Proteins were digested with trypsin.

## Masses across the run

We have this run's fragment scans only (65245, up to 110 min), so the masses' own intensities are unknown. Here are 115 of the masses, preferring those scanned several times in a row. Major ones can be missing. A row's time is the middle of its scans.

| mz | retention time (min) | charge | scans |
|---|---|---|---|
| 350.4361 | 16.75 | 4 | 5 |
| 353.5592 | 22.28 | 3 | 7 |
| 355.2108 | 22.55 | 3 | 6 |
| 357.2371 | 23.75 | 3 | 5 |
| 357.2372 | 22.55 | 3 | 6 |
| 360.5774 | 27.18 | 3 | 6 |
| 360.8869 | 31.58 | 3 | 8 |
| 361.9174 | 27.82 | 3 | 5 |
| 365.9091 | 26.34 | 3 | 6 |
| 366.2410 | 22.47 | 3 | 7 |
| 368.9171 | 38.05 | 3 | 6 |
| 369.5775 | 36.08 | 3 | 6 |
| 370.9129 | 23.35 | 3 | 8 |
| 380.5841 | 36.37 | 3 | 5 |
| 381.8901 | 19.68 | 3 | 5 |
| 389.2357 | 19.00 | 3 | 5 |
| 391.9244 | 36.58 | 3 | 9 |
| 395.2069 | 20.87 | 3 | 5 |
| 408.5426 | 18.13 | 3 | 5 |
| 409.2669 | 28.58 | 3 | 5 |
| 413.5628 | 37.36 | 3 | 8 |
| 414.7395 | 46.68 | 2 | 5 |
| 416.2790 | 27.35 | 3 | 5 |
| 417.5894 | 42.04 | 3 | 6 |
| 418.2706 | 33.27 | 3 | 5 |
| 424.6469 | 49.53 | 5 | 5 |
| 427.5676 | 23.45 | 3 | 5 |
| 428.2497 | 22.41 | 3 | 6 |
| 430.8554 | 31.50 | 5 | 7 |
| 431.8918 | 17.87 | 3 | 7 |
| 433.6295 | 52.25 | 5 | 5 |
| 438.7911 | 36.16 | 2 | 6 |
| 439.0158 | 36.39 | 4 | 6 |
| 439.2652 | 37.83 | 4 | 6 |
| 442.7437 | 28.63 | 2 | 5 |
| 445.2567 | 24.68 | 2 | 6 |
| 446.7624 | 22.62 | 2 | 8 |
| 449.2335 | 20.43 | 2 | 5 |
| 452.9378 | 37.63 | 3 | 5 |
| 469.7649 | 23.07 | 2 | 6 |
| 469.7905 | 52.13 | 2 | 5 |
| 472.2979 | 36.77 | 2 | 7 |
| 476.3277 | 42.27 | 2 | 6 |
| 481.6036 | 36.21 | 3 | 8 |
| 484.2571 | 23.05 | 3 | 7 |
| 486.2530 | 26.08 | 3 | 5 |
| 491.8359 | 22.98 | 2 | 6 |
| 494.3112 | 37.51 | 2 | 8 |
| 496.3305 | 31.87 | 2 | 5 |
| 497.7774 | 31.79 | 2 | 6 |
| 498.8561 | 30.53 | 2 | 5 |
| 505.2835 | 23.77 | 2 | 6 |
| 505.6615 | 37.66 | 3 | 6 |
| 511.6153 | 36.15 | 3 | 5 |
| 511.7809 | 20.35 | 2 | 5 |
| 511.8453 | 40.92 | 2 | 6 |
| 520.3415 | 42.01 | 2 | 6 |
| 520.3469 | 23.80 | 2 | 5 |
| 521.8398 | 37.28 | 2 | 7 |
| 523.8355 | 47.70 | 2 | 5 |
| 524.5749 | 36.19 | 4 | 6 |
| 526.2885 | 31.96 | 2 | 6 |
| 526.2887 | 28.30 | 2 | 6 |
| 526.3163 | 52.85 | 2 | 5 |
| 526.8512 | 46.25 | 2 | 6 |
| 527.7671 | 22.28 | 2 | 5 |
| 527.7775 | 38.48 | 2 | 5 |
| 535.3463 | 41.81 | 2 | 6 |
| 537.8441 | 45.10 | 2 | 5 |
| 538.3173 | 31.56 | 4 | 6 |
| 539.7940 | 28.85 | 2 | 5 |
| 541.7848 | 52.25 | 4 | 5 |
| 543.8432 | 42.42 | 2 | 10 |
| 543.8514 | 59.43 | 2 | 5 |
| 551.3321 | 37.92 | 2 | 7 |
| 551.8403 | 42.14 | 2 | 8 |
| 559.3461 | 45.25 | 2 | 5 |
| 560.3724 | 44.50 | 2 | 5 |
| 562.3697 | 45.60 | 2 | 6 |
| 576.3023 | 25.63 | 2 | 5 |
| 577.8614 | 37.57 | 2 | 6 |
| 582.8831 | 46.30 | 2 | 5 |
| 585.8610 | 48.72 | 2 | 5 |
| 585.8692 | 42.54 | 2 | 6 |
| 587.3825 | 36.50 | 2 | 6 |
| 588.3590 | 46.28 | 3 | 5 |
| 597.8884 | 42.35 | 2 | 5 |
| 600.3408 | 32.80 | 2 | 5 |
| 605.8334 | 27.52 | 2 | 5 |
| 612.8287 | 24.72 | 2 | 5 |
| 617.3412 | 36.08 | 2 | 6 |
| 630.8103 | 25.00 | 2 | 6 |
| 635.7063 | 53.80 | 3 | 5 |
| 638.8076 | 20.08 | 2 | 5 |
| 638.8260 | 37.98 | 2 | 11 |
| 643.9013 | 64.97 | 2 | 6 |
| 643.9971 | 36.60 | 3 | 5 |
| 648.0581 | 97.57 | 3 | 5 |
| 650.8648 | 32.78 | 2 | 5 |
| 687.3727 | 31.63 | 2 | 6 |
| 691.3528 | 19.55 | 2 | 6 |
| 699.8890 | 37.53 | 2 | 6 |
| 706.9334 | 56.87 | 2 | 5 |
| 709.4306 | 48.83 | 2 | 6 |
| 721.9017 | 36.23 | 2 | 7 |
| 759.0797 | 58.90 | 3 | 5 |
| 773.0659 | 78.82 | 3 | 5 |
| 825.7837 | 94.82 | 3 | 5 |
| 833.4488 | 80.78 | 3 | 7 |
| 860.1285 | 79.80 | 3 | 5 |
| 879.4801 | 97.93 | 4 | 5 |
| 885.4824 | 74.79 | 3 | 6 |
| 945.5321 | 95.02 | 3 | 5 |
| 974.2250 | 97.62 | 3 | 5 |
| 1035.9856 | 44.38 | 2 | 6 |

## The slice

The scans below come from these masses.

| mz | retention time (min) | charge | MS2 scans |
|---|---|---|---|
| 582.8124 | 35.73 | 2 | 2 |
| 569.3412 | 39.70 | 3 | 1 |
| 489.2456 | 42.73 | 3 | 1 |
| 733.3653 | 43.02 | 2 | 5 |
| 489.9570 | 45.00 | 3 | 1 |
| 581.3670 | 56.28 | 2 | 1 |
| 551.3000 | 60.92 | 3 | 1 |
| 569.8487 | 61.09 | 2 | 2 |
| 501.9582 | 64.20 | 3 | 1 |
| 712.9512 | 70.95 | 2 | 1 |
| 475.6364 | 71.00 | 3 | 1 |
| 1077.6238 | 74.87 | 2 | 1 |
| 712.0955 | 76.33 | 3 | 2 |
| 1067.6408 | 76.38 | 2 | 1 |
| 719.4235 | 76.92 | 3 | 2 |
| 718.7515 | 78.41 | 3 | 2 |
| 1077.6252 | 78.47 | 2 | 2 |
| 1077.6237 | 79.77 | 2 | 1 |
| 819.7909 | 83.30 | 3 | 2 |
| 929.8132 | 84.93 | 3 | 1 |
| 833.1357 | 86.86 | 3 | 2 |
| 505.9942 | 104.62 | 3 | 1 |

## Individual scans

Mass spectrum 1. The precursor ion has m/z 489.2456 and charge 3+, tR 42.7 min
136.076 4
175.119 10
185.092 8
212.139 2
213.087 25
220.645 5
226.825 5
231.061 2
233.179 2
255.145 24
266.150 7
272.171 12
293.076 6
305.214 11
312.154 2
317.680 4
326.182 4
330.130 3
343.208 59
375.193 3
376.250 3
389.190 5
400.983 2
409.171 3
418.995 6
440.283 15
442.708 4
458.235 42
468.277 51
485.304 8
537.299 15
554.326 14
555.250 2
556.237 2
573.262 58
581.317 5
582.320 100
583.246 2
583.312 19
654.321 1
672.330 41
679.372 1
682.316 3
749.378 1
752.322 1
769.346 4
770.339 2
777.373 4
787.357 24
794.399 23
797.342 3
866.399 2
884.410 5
Possible sequences:
1. [TMTpro]-YNPDVDDAPR - 0.99
Labelled peaks: 136.076 immonium Y | 175.119 y1 | 185.092 internal PD-CO | 213.087 internal PD | 231.061 internal DD | 255.145 y2-NH3 | 272.171 y2 | 305.214 whole tag | 312.154 internal PDV | 326.182 y3-NH3 | 330.130 internal DVD | 343.208 y3 | 440.283 a1 | 442.708 y8^2 | 458.235 y4 | 468.277 b1 | 554.326 a2 | 555.250 y5-H2O | 556.237 y5-NH3 | 573.262 y5 | 582.320 b2 | 654.321 y6-H2O | 672.330 y6 | 679.372 b3 | 769.346 y7-H2O | 777.373 b4-NH3 | 787.357 y7 | 794.399 b4 | 866.399 y8-H2O | 884.410 y8

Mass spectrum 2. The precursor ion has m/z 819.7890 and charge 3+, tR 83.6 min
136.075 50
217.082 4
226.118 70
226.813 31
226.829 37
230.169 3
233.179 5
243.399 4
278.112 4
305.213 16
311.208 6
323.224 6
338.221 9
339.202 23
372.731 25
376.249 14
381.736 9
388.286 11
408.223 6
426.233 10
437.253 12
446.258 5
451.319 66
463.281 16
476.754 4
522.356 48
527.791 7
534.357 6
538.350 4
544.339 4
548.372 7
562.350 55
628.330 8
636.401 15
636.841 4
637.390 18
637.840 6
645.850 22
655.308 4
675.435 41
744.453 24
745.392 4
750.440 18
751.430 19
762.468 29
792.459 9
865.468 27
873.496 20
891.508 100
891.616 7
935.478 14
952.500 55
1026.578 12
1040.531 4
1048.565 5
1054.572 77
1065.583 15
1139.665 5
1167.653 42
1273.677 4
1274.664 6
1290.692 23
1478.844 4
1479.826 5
Possible sequences:
1. [TMTpro]-ASVLSEYLPQISNN[Deamidated]NAK[TMTpro] - 0.45
2. [TMTpro]-ASVLSEYLPQISNNN[Deamidated]AK[TMTpro] - 0.30
3. [TMTpro]-ASVLSEYLPQISN[Deamidated]NNAK[TMTpro] - 0.25
Same sequence; the site is what is uncertain.
Labelled peaks under the best match: 136.075 immonium Y | 217.082 internal SE | 226.118 internal PQ | 305.213 whole tag | 339.202 internal LPQ | 376.249 b1 | 426.233 internal PQIS | 451.319 y1 | 463.281 b2 | 476.754 y6^2 | 522.356 y2 | 534.357 a3 | 544.339 b3-H2O | 562.350 b3 | 636.401 y3 | 636.841 y9-H2O^2 | 645.850 y9^2 | 655.308 internal PQISNN[Deamidated] | 675.435 b4 | 744.453 b5-H2O | 751.430 y4 | 762.468 b5 | 865.468 y5 | 873.496 b6-H2O | 891.508 b6 | 935.478 y6-NH3 | 952.500 y6 | 1026.578 a7 | 1048.565 y7-NH3 | 1054.572 b7 | 1065.583 y7 | 1139.665 a8 | 1167.653 b8 | 1273.677 y9-NH3 | 1290.692 y9

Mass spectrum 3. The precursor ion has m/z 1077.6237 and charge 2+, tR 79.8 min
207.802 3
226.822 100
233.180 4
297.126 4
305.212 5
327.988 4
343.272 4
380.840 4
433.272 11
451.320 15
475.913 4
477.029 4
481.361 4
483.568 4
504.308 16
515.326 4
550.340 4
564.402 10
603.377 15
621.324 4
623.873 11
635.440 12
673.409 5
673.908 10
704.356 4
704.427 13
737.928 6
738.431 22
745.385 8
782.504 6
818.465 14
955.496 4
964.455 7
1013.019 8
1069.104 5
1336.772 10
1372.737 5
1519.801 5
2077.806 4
Possible sequences:
1. [TMTpro]-QAVTNPQ[Deamidated]NTLFAIK[TMTpro] - 0.55
2. [TMTpro]-QAVTNPQN[Deamidated]TLFAIK[TMTpro] - 0.40
Same sequence; the site is what is uncertain.
Labelled peaks under the best match: 305.212 whole tag | 433.272 b1 | 451.320 y1 | 504.308 b2 | 564.402 y2 | 603.377 b3 | 635.440 y3 | 704.427 b4 | 782.504 y4 | 818.465 b5 | 1069.104 prec-NH3^2 | 1336.772 y9 | 1372.737 b10 | 1519.801 b11

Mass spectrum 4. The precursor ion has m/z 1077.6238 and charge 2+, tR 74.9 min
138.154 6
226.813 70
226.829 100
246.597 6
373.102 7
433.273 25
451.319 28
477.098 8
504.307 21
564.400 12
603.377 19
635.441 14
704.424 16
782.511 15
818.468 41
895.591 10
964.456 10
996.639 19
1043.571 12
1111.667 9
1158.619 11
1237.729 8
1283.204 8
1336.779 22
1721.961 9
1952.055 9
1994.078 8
Possible sequences:
1. [TMTpro]-QAVTNPQN[Deamidated]TLFAIK[TMTpro] - 0.99
Labelled peaks: 433.273 b1 | 451.319 y1 | 504.307 b2 | 564.400 y2 | 603.377 b3 | 635.441 y3 | 704.424 b4 | 782.511 y4 | 818.468 b5 | 895.591 y5 | 996.639 y6 | 1043.571 b7 | 1111.667 y7 | 1336.779 y9 | 1721.961 y13

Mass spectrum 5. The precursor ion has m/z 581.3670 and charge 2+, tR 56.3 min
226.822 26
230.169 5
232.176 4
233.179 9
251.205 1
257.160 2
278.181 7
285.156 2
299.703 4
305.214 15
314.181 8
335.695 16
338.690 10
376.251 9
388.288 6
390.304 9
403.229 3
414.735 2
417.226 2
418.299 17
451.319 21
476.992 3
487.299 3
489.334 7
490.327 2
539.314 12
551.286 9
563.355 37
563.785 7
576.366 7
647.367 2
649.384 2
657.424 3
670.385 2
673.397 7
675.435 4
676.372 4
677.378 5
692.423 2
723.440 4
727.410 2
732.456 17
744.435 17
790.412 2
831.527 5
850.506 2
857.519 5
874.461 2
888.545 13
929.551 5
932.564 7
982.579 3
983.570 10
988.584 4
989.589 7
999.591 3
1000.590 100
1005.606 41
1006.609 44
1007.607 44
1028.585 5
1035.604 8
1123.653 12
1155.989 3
Possible sequences:
1. [TMTpro]-IASVGVGVR - 0.99
Labelled peaks: 257.160 y2-NH3 | 305.214 whole tag | 314.181 y3-NH3 | 390.304 a1 | 418.299 b1 | 487.299 y5 | 489.334 b2 | 576.366 b3 | 657.424 b4-H2O | 673.397 y7 | 675.435 b4 | 727.410 y8-NH3 | 732.456 b5 | 744.435 y8 | 831.527 b6 | 888.545 b7

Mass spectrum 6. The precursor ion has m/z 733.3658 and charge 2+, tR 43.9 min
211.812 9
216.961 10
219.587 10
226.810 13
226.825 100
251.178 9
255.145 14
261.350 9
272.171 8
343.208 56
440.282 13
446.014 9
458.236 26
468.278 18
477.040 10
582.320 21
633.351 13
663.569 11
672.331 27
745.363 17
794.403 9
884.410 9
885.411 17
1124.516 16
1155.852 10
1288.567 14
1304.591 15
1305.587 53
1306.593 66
The same neutral mass as scan 1, in a different charge state. The peaks in common include scan 1's b1, b2, b4, y2, y3, y4, y6 and y8.
Possible sequences:
1. [TMTpro]-YNPDVDDAPR - 0.99
Labelled peaks: 255.145 y2-NH3 | 272.171 y2 | 343.208 y3 | 440.282 a1 | 458.236 y4 | 468.278 b1 | 582.320 b2 | 672.331 y6 | 794.403 b4 | 884.410 y8

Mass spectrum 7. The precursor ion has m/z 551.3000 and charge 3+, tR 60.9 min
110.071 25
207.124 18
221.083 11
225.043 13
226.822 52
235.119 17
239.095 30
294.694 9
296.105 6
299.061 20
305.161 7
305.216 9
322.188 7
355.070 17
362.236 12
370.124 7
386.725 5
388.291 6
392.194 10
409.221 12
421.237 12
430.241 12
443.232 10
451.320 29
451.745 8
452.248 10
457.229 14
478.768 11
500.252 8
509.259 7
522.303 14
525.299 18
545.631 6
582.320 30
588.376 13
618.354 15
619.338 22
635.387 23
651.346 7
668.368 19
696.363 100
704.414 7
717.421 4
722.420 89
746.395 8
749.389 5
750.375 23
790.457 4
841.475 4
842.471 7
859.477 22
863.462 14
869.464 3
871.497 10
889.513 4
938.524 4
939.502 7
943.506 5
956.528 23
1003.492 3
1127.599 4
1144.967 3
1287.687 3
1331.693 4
Possible sequences:
1. [TMTpro]-GYGNPHSLISFR - 0.99
Labelled peaks: 110.071 immonium H | 207.124 internal PH-CO | 235.119 internal PH | 305.161 y2-NH3 | 305.216 whole tag | 322.188 y2 | 362.236 b1 | 392.194 y3-NH3 | 409.221 y3 | 421.237 y7-H2O^2 | 430.241 y7^2 | 457.229 b6-NH3^2 | 478.768 y8^2 | 500.252 b7-H2O^2 | 509.259 b7^2 | 522.303 y4 | 525.299 b2 | 545.631 prec-NH3^3 | 582.320 b3 | 635.387 y5 | 668.368 a4 | 696.363 b4 | 704.414 y6-H2O | 722.420 y6 | 841.475 y7-H2O | 859.477 y7 | 938.524 y8-H2O | 939.502 y8-NH3 | 956.528 y8 | 1127.599 y10

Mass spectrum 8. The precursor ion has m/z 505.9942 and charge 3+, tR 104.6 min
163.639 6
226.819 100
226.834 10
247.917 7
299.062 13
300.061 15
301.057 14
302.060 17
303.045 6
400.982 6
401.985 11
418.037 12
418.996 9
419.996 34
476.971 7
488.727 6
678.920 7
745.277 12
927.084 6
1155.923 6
Possible sequences: unassigned

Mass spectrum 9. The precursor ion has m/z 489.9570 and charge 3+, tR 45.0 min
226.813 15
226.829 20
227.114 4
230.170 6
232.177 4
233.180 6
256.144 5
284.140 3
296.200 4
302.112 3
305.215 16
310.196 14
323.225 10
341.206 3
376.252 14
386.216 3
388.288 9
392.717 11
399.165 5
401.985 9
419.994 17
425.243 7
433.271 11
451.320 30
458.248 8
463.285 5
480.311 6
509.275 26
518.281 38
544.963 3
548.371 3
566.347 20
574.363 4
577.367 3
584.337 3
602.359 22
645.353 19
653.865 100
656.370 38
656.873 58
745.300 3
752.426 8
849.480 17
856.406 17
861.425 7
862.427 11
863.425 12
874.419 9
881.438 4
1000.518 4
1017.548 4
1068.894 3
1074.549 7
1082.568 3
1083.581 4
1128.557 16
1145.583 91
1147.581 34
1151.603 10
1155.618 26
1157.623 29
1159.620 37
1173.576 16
Possible sequences:
1. [TMTpro]-ASRPWDK[TMTpro] - 0.99
Labelled peaks: 305.215 whole tag | 310.196 b3^2 | 376.252 b1 | 425.243 y4^2 | 451.320 y1 | 463.285 b2 | 509.275 b6^2 | 566.347 y2 | 602.359 b3-NH3 | 752.426 y3 | 849.480 y4 | 1000.518 b6-NH3 | 1017.548 b6

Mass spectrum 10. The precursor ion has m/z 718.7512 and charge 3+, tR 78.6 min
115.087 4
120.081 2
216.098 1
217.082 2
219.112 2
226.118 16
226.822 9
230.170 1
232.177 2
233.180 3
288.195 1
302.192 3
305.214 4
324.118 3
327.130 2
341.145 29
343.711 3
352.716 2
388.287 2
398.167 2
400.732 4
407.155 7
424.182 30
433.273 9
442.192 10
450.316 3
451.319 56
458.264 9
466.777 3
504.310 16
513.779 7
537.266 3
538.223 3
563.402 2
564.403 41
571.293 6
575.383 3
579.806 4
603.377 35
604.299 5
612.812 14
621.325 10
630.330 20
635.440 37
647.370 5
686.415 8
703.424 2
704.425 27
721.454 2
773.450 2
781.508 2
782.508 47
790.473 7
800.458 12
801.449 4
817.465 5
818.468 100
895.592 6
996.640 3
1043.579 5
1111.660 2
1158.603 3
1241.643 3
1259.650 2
The same neutral mass as scan 4, in a different charge state, but 4 min later. Recurring here: that scan's b7, y1, y2, y3, y4, y5, y6 and y7.
Possible sequences:
1. [TMTpro]-QAVTNPQN[Deamidated]TLFAIK[TMTpro] - 0.98
Labelled peaks: 120.081 immonium F | 216.098 internal TN | 217.082 internal N[Deamidated]T | 219.112 internal FA | 226.118 internal PQ | 305.214 whole tag | 341.145 internal PQN[Deamidated] | 433.273 b1 | 442.192 internal PQN[Deamidated]T | 451.319 y1 | 504.310 b2 | 564.403 y2 | 575.383 a3 | 603.377 b3 | 635.440 y3 | 686.415 b4-H2O | 704.425 b4 | 782.508 y4 | 790.473 a5 | 800.458 b5-H2O | 801.449 b5-NH3 | 817.465 y12-NH3^2 | 818.468 b5 | 895.592 y5 | 996.640 y6 | 1043.579 b7 | 1111.660 y7 | 1158.603 b8 | 1241.643 b9-H2O | 1259.650 b9

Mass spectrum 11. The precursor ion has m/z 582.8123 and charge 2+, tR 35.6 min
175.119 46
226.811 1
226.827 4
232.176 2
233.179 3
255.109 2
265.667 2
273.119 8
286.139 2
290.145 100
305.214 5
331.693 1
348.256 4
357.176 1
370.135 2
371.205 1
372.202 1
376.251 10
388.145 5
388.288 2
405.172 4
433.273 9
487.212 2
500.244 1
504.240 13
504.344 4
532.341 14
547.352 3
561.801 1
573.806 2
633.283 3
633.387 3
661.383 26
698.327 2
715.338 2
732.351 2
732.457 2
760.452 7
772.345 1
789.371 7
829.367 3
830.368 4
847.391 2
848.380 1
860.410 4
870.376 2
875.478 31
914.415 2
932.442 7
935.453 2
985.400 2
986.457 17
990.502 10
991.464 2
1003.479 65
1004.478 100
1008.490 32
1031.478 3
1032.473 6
Possible sequences:
1. [TMTpro]-AGVEVDDR - 0.99
Labelled peaks: 175.119 y1 | 273.119 y2-NH3 | 286.139 internal GVE | 290.145 y2 | 305.214 whole tag | 348.256 a1 | 376.251 b1 | 388.145 y3-NH3 | 405.172 y3 | 433.273 b2 | 487.212 y4-NH3 | 504.240 y4 | 504.344 a3 | 532.341 b3 | 573.806 prec-H2O^2 | 633.283 y5 | 633.387 a4 | 661.383 b4 | 732.351 y6 | 732.457 a5 | 760.452 b5 | 772.345 y7-NH3 | 789.371 y7 | 875.478 b6 | 990.502 b7

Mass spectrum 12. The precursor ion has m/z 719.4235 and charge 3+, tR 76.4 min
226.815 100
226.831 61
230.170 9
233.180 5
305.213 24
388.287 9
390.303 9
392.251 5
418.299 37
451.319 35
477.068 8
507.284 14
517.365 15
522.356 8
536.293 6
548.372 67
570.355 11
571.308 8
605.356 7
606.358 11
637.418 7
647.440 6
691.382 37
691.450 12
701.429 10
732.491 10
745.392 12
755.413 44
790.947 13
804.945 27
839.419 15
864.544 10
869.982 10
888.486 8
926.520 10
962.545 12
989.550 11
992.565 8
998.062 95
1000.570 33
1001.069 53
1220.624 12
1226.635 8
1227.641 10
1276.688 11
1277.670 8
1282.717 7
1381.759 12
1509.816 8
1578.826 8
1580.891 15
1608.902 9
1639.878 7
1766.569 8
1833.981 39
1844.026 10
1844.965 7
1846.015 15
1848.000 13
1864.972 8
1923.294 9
Possible sequences:
1. [TMTpro]-IVSNTGALALDQVPK[TMTpro] + a sodium ion in place of a proton (+21.982 Da) (site open) - 0.90
Labelled peaks: 305.213 whole tag | 390.303 a1 | 418.299 b1 | 451.319 y1 | 517.365 b2 | 548.372 y2 | 605.356 y8^2 | 647.440 y3 | 869.982 y14^2 | 1381.759 b11 | 1509.816 b12 | 1639.878 y13

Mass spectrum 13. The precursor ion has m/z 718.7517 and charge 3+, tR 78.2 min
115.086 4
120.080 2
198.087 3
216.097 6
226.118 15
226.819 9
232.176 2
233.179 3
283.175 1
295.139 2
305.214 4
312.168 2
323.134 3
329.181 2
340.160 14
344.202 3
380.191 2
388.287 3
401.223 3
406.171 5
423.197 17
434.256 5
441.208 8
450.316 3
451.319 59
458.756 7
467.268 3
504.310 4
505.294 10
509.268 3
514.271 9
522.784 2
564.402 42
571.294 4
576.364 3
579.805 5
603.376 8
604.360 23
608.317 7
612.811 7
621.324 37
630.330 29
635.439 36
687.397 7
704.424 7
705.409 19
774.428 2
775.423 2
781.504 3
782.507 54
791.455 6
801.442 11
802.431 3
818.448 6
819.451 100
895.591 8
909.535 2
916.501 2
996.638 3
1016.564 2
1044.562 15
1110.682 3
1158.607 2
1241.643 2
The same neutral mass as scan 4, in a different charge state, but 3 min later. A modification may sit on another residue here, which would move the fragments between the two sites. The peaks in common include scan 4's y1, y2, y3, y4, y5 and y6.
Possible sequences:
1. [TMTpro]-Q[Deamidated]AVTNPQNTLFAIK[TMTpro] - 0.99
Labelled peaks: 120.080 immonium F | 198.087 internal TN-H2O | 216.097 internal TN | 226.118 internal PQ | 305.214 whole tag | 329.181 internal NTL | 340.160 internal NPQ | 434.256 b1 | 441.208 internal TNPQ | 451.319 y1 | 505.294 b2 | 564.402 y2 | 576.364 a3 | 604.360 b3 | 635.439 y3 | 687.397 b4-H2O | 705.409 b4 | 782.507 y4 | 791.455 a5 | 801.442 b5-H2O | 802.431 b5-NH3 | 819.451 b5 | 895.591 y5 | 916.501 b6 | 996.638 y6 | 1016.564 a7 | 1044.562 b7 | 1110.682 y7 | 1158.607 b8 | 1241.643 b9-H2O

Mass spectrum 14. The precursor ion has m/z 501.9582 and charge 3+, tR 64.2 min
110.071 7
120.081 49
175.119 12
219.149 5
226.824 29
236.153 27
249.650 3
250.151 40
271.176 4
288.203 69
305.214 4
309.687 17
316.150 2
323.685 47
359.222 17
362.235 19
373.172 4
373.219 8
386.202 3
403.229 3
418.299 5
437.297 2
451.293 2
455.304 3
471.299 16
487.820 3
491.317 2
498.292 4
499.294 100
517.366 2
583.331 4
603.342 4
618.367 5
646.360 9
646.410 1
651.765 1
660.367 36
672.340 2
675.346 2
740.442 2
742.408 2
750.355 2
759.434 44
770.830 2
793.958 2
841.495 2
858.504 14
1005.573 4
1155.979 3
Possible sequences:
1. [TMTpro]-GHFVVGSIDIR - 0.99
Labelled peaks: 110.071 immonium H | 120.081 immonium F | 175.119 y1 | 250.151 b2^2 | 271.176 y2-NH3 | 288.203 y2 | 305.214 whole tag | 316.150 internal SID | 323.685 b3^2 | 362.235 b1 | 373.172 internal GSID | 373.219 b4^2 | 386.202 y3-NH3 | 403.229 y3 | 471.299 a2 | 499.294 b2 | 603.342 y5 | 618.367 a3 | 646.360 b3 | 660.367 y6 | 742.408 y7-NH3 | 759.434 y7 | 858.504 y8 | 1005.573 y9

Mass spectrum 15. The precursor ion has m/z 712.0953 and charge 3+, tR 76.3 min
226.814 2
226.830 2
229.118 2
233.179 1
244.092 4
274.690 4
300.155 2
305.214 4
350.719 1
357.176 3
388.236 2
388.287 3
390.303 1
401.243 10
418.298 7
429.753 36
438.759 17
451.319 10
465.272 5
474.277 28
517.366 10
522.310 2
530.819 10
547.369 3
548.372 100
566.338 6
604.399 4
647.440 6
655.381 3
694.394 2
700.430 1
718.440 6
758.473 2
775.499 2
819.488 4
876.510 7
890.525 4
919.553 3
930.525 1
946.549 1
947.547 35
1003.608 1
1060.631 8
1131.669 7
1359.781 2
Against scan 12, this peptide measures about 21.98 Da lighter. Recurring here: that scan's b1, b2, y1, y2 and y3. Moved by the same mass: scan 12's b11 to 1359.781.
Possible sequences:
1. [TMTpro]-IVSNTGALALDQVPK[TMTpro] - 0.99
Labelled peaks: 229.118 internal LD | 244.092 internal DQ | 274.690 y2^2 | 300.155 internal ALD | 305.214 whole tag | 357.176 internal LDQ | 390.303 a1 | 418.298 b1 | 451.319 y1 | 517.366 b2 | 548.372 y2 | 604.399 b3 | 647.440 y3 | 700.430 b4-H2O | 718.440 b4 | 758.473 y4-NH3 | 775.499 y4 | 819.488 b5 | 876.510 b6 | 890.525 y5 | 919.553 a7 | 930.525 b7-NH3 | 947.547 b7 | 1003.608 y6 | 1060.631 b8 | 1131.669 b9 | 1359.781 b11

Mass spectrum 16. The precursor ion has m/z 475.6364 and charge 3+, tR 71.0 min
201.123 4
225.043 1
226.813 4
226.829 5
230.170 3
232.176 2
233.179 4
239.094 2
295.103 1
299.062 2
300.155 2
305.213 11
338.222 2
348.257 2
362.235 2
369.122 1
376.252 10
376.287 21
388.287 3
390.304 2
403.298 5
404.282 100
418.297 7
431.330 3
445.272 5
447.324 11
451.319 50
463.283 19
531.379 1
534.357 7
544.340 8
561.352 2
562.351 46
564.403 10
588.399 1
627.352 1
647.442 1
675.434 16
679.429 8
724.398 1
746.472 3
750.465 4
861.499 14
Possible sequences:
1. [TMTpro]-ASVLADIK[TMTpro] - 0.99
Labelled peaks: 300.155 internal LAD | 305.213 whole tag | 348.257 a1 | 376.252 b1 | 445.272 b2-H2O | 451.319 y1 | 463.283 b2 | 534.357 a3 | 544.340 b3-H2O | 562.351 b3 | 564.403 y2 | 647.442 a4 | 675.434 b4 | 679.429 y3 | 746.472 b5 | 750.465 y4 | 861.499 b6

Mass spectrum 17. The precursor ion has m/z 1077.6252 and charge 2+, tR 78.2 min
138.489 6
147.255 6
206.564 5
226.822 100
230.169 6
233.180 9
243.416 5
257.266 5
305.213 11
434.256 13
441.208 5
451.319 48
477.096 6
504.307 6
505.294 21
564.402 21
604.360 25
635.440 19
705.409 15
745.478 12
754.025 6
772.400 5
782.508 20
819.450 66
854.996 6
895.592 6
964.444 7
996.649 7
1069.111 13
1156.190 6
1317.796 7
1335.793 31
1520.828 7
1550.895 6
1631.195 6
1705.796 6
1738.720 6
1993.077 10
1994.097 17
Same neutral mass as scan 13, at another charge and at about the same time. Recurring here: that scan's b3, b4, b5, y1, y2, y3, y4 and y5.
Possible sequences:
1. [TMTpro]-Q[Deamidated]AVTNPQNTLFAIK[TMTpro] - 0.99
Labelled peaks: 305.213 whole tag | 434.256 b1 | 441.208 internal TNPQ | 451.319 y1 | 505.294 b2 | 564.402 y2 | 604.360 b3 | 635.440 y3 | 705.409 b4 | 782.508 y4 | 819.450 b5 | 895.592 y5 | 1069.111 prec-NH3^2 | 1335.793 y9 | 1550.895 y11

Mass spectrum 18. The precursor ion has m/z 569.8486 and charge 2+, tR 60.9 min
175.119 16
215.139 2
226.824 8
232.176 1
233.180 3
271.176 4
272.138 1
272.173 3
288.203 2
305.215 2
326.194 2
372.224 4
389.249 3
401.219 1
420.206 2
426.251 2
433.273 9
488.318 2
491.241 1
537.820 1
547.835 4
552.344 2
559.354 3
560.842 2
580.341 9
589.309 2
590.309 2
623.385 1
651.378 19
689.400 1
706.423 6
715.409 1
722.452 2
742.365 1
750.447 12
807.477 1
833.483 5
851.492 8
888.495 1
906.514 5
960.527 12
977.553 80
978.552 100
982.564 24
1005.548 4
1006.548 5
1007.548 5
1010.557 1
Possible sequences:
1. [TMTpro]-QFAVTLR - 0.99
Labelled peaks: 175.119 y1 | 271.176 y2-NH3 | 288.203 y2 | 305.215 whole tag | 372.224 y3-NH3 | 389.249 y3 | 433.273 b1 | 488.318 y4 | 552.344 a2 | 559.354 y5 | 560.842 prec-H2O^2 | 580.341 b2 | 623.385 a3 | 651.378 b3 | 689.400 y6-NH3 | 706.423 y6 | 722.452 a4 | 750.447 b4 | 833.483 b5-H2O | 851.492 b5

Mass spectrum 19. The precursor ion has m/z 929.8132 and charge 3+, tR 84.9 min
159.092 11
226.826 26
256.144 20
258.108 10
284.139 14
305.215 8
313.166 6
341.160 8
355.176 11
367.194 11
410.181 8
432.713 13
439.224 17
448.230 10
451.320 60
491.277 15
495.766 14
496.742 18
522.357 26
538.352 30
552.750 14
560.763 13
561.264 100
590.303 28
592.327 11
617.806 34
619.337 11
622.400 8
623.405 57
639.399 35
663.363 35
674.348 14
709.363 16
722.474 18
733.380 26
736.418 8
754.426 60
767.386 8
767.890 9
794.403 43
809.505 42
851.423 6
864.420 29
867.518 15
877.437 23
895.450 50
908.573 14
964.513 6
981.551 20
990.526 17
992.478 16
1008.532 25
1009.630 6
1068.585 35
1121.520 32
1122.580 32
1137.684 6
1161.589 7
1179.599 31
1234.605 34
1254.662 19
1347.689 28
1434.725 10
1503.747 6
Possible sequences:
1. [TMTpro]-GETAMTINGPWAWSNIDTSK[TMTpro] - 0.95
Labelled peaks: 159.092 immonium W | 256.144 internal PW-CO | 284.139 internal PW | 305.215 whole tag | 341.160 internal GPW | 355.176 internal PWA | 451.320 y1 | 491.277 b2 | 538.352 y2 | 592.327 b3 | 639.399 y3 | 663.363 b4 | 736.418 y4-H2O | 754.426 y4 | 794.403 b5 | 867.518 y5 | 877.437 b6-H2O | 895.450 b6 | 981.551 y6 | 990.526 b7-H2O | 1008.532 b7 | 1068.585 y7 | 1122.580 b8 | 1161.589 b9-H2O | 1179.599 b9 | 1254.662 y8
Another precursor seems to contribute: [TMTpro]-GEQNMQELISSMQTVSVTAK[TMTpro] [z=3] - 522.357 y2 | 619.337 b3 | 623.405 y3 | 722.474 y4 | 733.380 b4 | 809.505 y5 | 864.420 b5 | 908.573 y6 | 992.478 b6 | 1121.520 b7 | 1137.684 y8 | 1234.605 b8 | 1347.689 b9 | 1434.725 b10

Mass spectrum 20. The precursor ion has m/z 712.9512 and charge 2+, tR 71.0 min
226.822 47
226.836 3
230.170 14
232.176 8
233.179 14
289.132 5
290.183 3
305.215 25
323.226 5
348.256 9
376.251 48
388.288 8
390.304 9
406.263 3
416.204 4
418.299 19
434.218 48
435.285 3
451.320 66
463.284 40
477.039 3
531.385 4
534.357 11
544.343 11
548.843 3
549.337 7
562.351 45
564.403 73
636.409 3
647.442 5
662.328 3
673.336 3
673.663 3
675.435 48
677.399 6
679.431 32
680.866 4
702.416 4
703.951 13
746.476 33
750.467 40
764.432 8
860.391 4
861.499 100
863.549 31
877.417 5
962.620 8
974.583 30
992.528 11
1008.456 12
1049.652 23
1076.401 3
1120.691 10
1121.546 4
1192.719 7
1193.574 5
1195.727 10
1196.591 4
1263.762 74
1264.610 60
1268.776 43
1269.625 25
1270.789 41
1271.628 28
Same neutral mass as scan 16, in a different charge state and at about the same time. The peaks in common include that scan's b3, b4, b5, b6, y1, y2, y3 and y4.
Possible sequences:
1. [TMTpro]-ASVLADIK[TMTpro] - 0.99
Labelled peaks: 305.215 whole tag | 348.256 a1 | 376.251 b1 | 435.285 a2 | 451.320 y1 | 463.284 b2 | 534.357 a3 | 544.343 b3-H2O | 562.351 b3 | 564.403 y2 | 647.442 a4 | 675.435 b4 | 679.431 y3 | 703.951 prec-H2O^2 | 746.476 b5 | 750.467 y4 | 861.499 b6 | 863.549 y5 | 962.620 y6 | 974.583 b7 | 1049.652 y7
Another precursor seems to contribute: [TMTpro]-LMQSLDQMR [z=2] - 434.218 y3 | 549.337 b2 | 662.328 y5 | 677.399 b3 | 764.432 b4 | 877.417 y7 | 1008.456 y8

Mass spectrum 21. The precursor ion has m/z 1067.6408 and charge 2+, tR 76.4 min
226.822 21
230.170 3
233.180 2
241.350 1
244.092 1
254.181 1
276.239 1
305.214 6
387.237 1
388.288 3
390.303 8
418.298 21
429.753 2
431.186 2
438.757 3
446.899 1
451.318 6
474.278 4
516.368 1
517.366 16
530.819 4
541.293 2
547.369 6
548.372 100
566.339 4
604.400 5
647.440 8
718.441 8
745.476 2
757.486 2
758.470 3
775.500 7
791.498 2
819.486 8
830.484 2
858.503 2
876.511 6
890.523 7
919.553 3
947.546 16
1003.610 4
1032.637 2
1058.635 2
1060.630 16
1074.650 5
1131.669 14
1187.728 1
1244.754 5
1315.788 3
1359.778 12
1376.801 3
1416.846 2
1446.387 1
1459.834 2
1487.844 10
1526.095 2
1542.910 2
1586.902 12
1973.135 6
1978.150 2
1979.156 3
Same neutral mass as scan 15, in a different charge state and at about the same time. Shared peaks include scan 15's b9, b11, y1, y2, y3, y4, y5 and y6.
Possible sequences:
1. [TMTpro]-IVSNTGALALDQVPK[TMTpro] - 0.99
Labelled peaks: 244.092 internal DQ | 305.214 whole tag | 390.303 a1 | 418.298 b1 | 451.318 y1 | 517.366 b2 | 548.372 y2 | 604.400 b3 | 647.440 y3 | 718.441 b4 | 757.486 y4-H2O | 758.470 y4-NH3 | 775.500 y4 | 791.498 a5 | 819.486 b5 | 858.503 b6-H2O | 876.511 b6 | 890.523 y5 | 919.553 a7 | 947.546 b7 | 1003.610 y6 | 1032.637 a8 | 1058.635 prec-H2O^2 | 1060.630 b8 | 1074.650 y7 | 1131.669 b9 | 1187.728 y8 | 1244.754 b10 | 1315.788 y10 | 1359.778 b11 | 1416.846 y11 | 1459.834 a12 | 1487.844 b12 | 1586.902 b13

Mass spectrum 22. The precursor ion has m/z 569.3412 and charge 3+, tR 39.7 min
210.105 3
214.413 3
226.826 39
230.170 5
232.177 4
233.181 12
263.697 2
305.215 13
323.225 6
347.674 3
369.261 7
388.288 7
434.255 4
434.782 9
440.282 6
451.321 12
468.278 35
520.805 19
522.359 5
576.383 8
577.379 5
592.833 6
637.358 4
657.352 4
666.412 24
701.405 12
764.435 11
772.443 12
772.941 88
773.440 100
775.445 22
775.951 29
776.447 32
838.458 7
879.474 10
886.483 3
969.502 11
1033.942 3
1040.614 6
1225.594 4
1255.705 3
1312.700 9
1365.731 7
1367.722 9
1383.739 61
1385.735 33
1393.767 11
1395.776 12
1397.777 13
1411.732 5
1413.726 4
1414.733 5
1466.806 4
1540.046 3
Possible sequences:
1. [TMTpro]-K[TMTpro]MGN[Deamidated]GSAK[TMTpro] - 0.60
2. other - 0.40
Labelled peaks: 305.215 whole tag | 369.261 b1^2 | 434.782 b2^2 | 451.321 y1 | 520.805 b4^2 | 522.359 y2 | 592.833 b6^2 | 666.412 y4 | 838.458 y6 | 969.502 y7 | 1040.614 b4 | 1255.705 b7

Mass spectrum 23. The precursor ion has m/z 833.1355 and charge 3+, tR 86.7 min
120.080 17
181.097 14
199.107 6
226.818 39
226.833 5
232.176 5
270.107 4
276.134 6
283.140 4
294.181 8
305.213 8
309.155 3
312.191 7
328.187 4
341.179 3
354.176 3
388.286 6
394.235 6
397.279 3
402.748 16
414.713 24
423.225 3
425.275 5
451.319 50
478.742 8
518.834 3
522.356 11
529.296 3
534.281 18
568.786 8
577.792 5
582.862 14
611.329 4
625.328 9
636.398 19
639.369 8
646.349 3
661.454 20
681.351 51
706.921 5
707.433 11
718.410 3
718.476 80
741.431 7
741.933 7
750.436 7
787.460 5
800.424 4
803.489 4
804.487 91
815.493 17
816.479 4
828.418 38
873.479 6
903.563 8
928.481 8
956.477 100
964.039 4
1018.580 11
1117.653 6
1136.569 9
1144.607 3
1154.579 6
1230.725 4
Possible sequences:
1. [TMTpro]-GGN[Deamidated]FFQPTILVDVPANAK[TMTpro] - 0.95
Labelled peaks: 120.080 immonium F | 181.097 internal PT-H2O | 199.107 internal PT | 276.134 internal FQ | 283.140 internal PAN | 294.181 internal PTI-H2O | 305.213 whole tag | 312.191 internal PTI | 328.187 internal LVD | 354.176 internal PANA | 394.235 y5-NH3^2 | 402.748 y5^2 | 425.275 internal PTIL | 451.319 y1 | 522.356 y2 | 534.281 b3 | 636.398 y3 | 639.369 internal PTILVD | 681.351 b4 | 707.433 y4 | 787.460 y5-NH3 | 800.424 a5 | 804.487 y5 | 828.418 b5 | 903.563 y6 | 928.481 a6 | 956.477 b6 | 1018.580 y7 | 1117.653 y8 | 1136.569 b8-H2O | 1154.579 b8 | 1230.725 y9

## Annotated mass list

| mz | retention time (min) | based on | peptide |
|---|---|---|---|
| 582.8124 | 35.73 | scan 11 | [TMTpro]-AGVEVDDR |
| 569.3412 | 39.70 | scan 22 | [TMTpro]-K[TMTpro]MGN[Deamidated]GSAK[TMTpro] (uncertain) |
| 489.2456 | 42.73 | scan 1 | [TMTpro]-YNPDVDDAPR |
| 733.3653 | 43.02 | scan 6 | [TMTpro]-YNPDVDDAPR |
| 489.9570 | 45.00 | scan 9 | [TMTpro]-ASRPWDK[TMTpro] |
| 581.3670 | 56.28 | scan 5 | [TMTpro]-IASVGVGVR |
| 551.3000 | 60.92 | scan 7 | [TMTpro]-GYGNPHSLISFR |
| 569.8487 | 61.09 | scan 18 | [TMTpro]-QFAVTLR |
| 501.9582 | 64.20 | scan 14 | [TMTpro]-GHFVVGSIDIR |
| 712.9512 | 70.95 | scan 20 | [TMTpro]-ASVLADIK[TMTpro] |
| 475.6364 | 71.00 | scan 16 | [TMTpro]-ASVLADIK[TMTpro] |
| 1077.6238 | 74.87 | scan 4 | [TMTpro]-QAVTNPQN[Deamidated]TLFAIK[TMTpro] |
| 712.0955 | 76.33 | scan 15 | [TMTpro]-IVSNTGALALDQVPK[TMTpro] |
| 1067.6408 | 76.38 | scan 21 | [TMTpro]-IVSNTGALALDQVPK[TMTpro] |
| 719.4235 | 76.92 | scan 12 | [TMTpro]-IVSNTGALALDQVPK[TMTpro] + a sodium ion in place of a proton (+21.982 Da) (site open) |
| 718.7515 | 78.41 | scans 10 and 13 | [TMTpro]-Q[Deamidated]AVTNPQNTLFAIK[TMTpro] |
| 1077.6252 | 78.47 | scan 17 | [TMTpro]-Q[Deamidated]AVTNPQNTLFAIK[TMTpro] |
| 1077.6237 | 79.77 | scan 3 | [TMTpro]-QAVTNPQ[Deamidated]NTLFAIK[TMTpro] (site uncertain) |
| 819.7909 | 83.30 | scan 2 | [TMTpro]-ASVLSEYLPQISNN[Deamidated]NAK[TMTpro] (site uncertain) |
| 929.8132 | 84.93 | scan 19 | [TMTpro]-GETAMTINGPWAWSNIDTSK[TMTpro] |
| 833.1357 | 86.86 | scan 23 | [TMTpro]-GGN[Deamidated]FFQPTILVDVPANAK[TMTpro] |
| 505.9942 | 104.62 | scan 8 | unknown |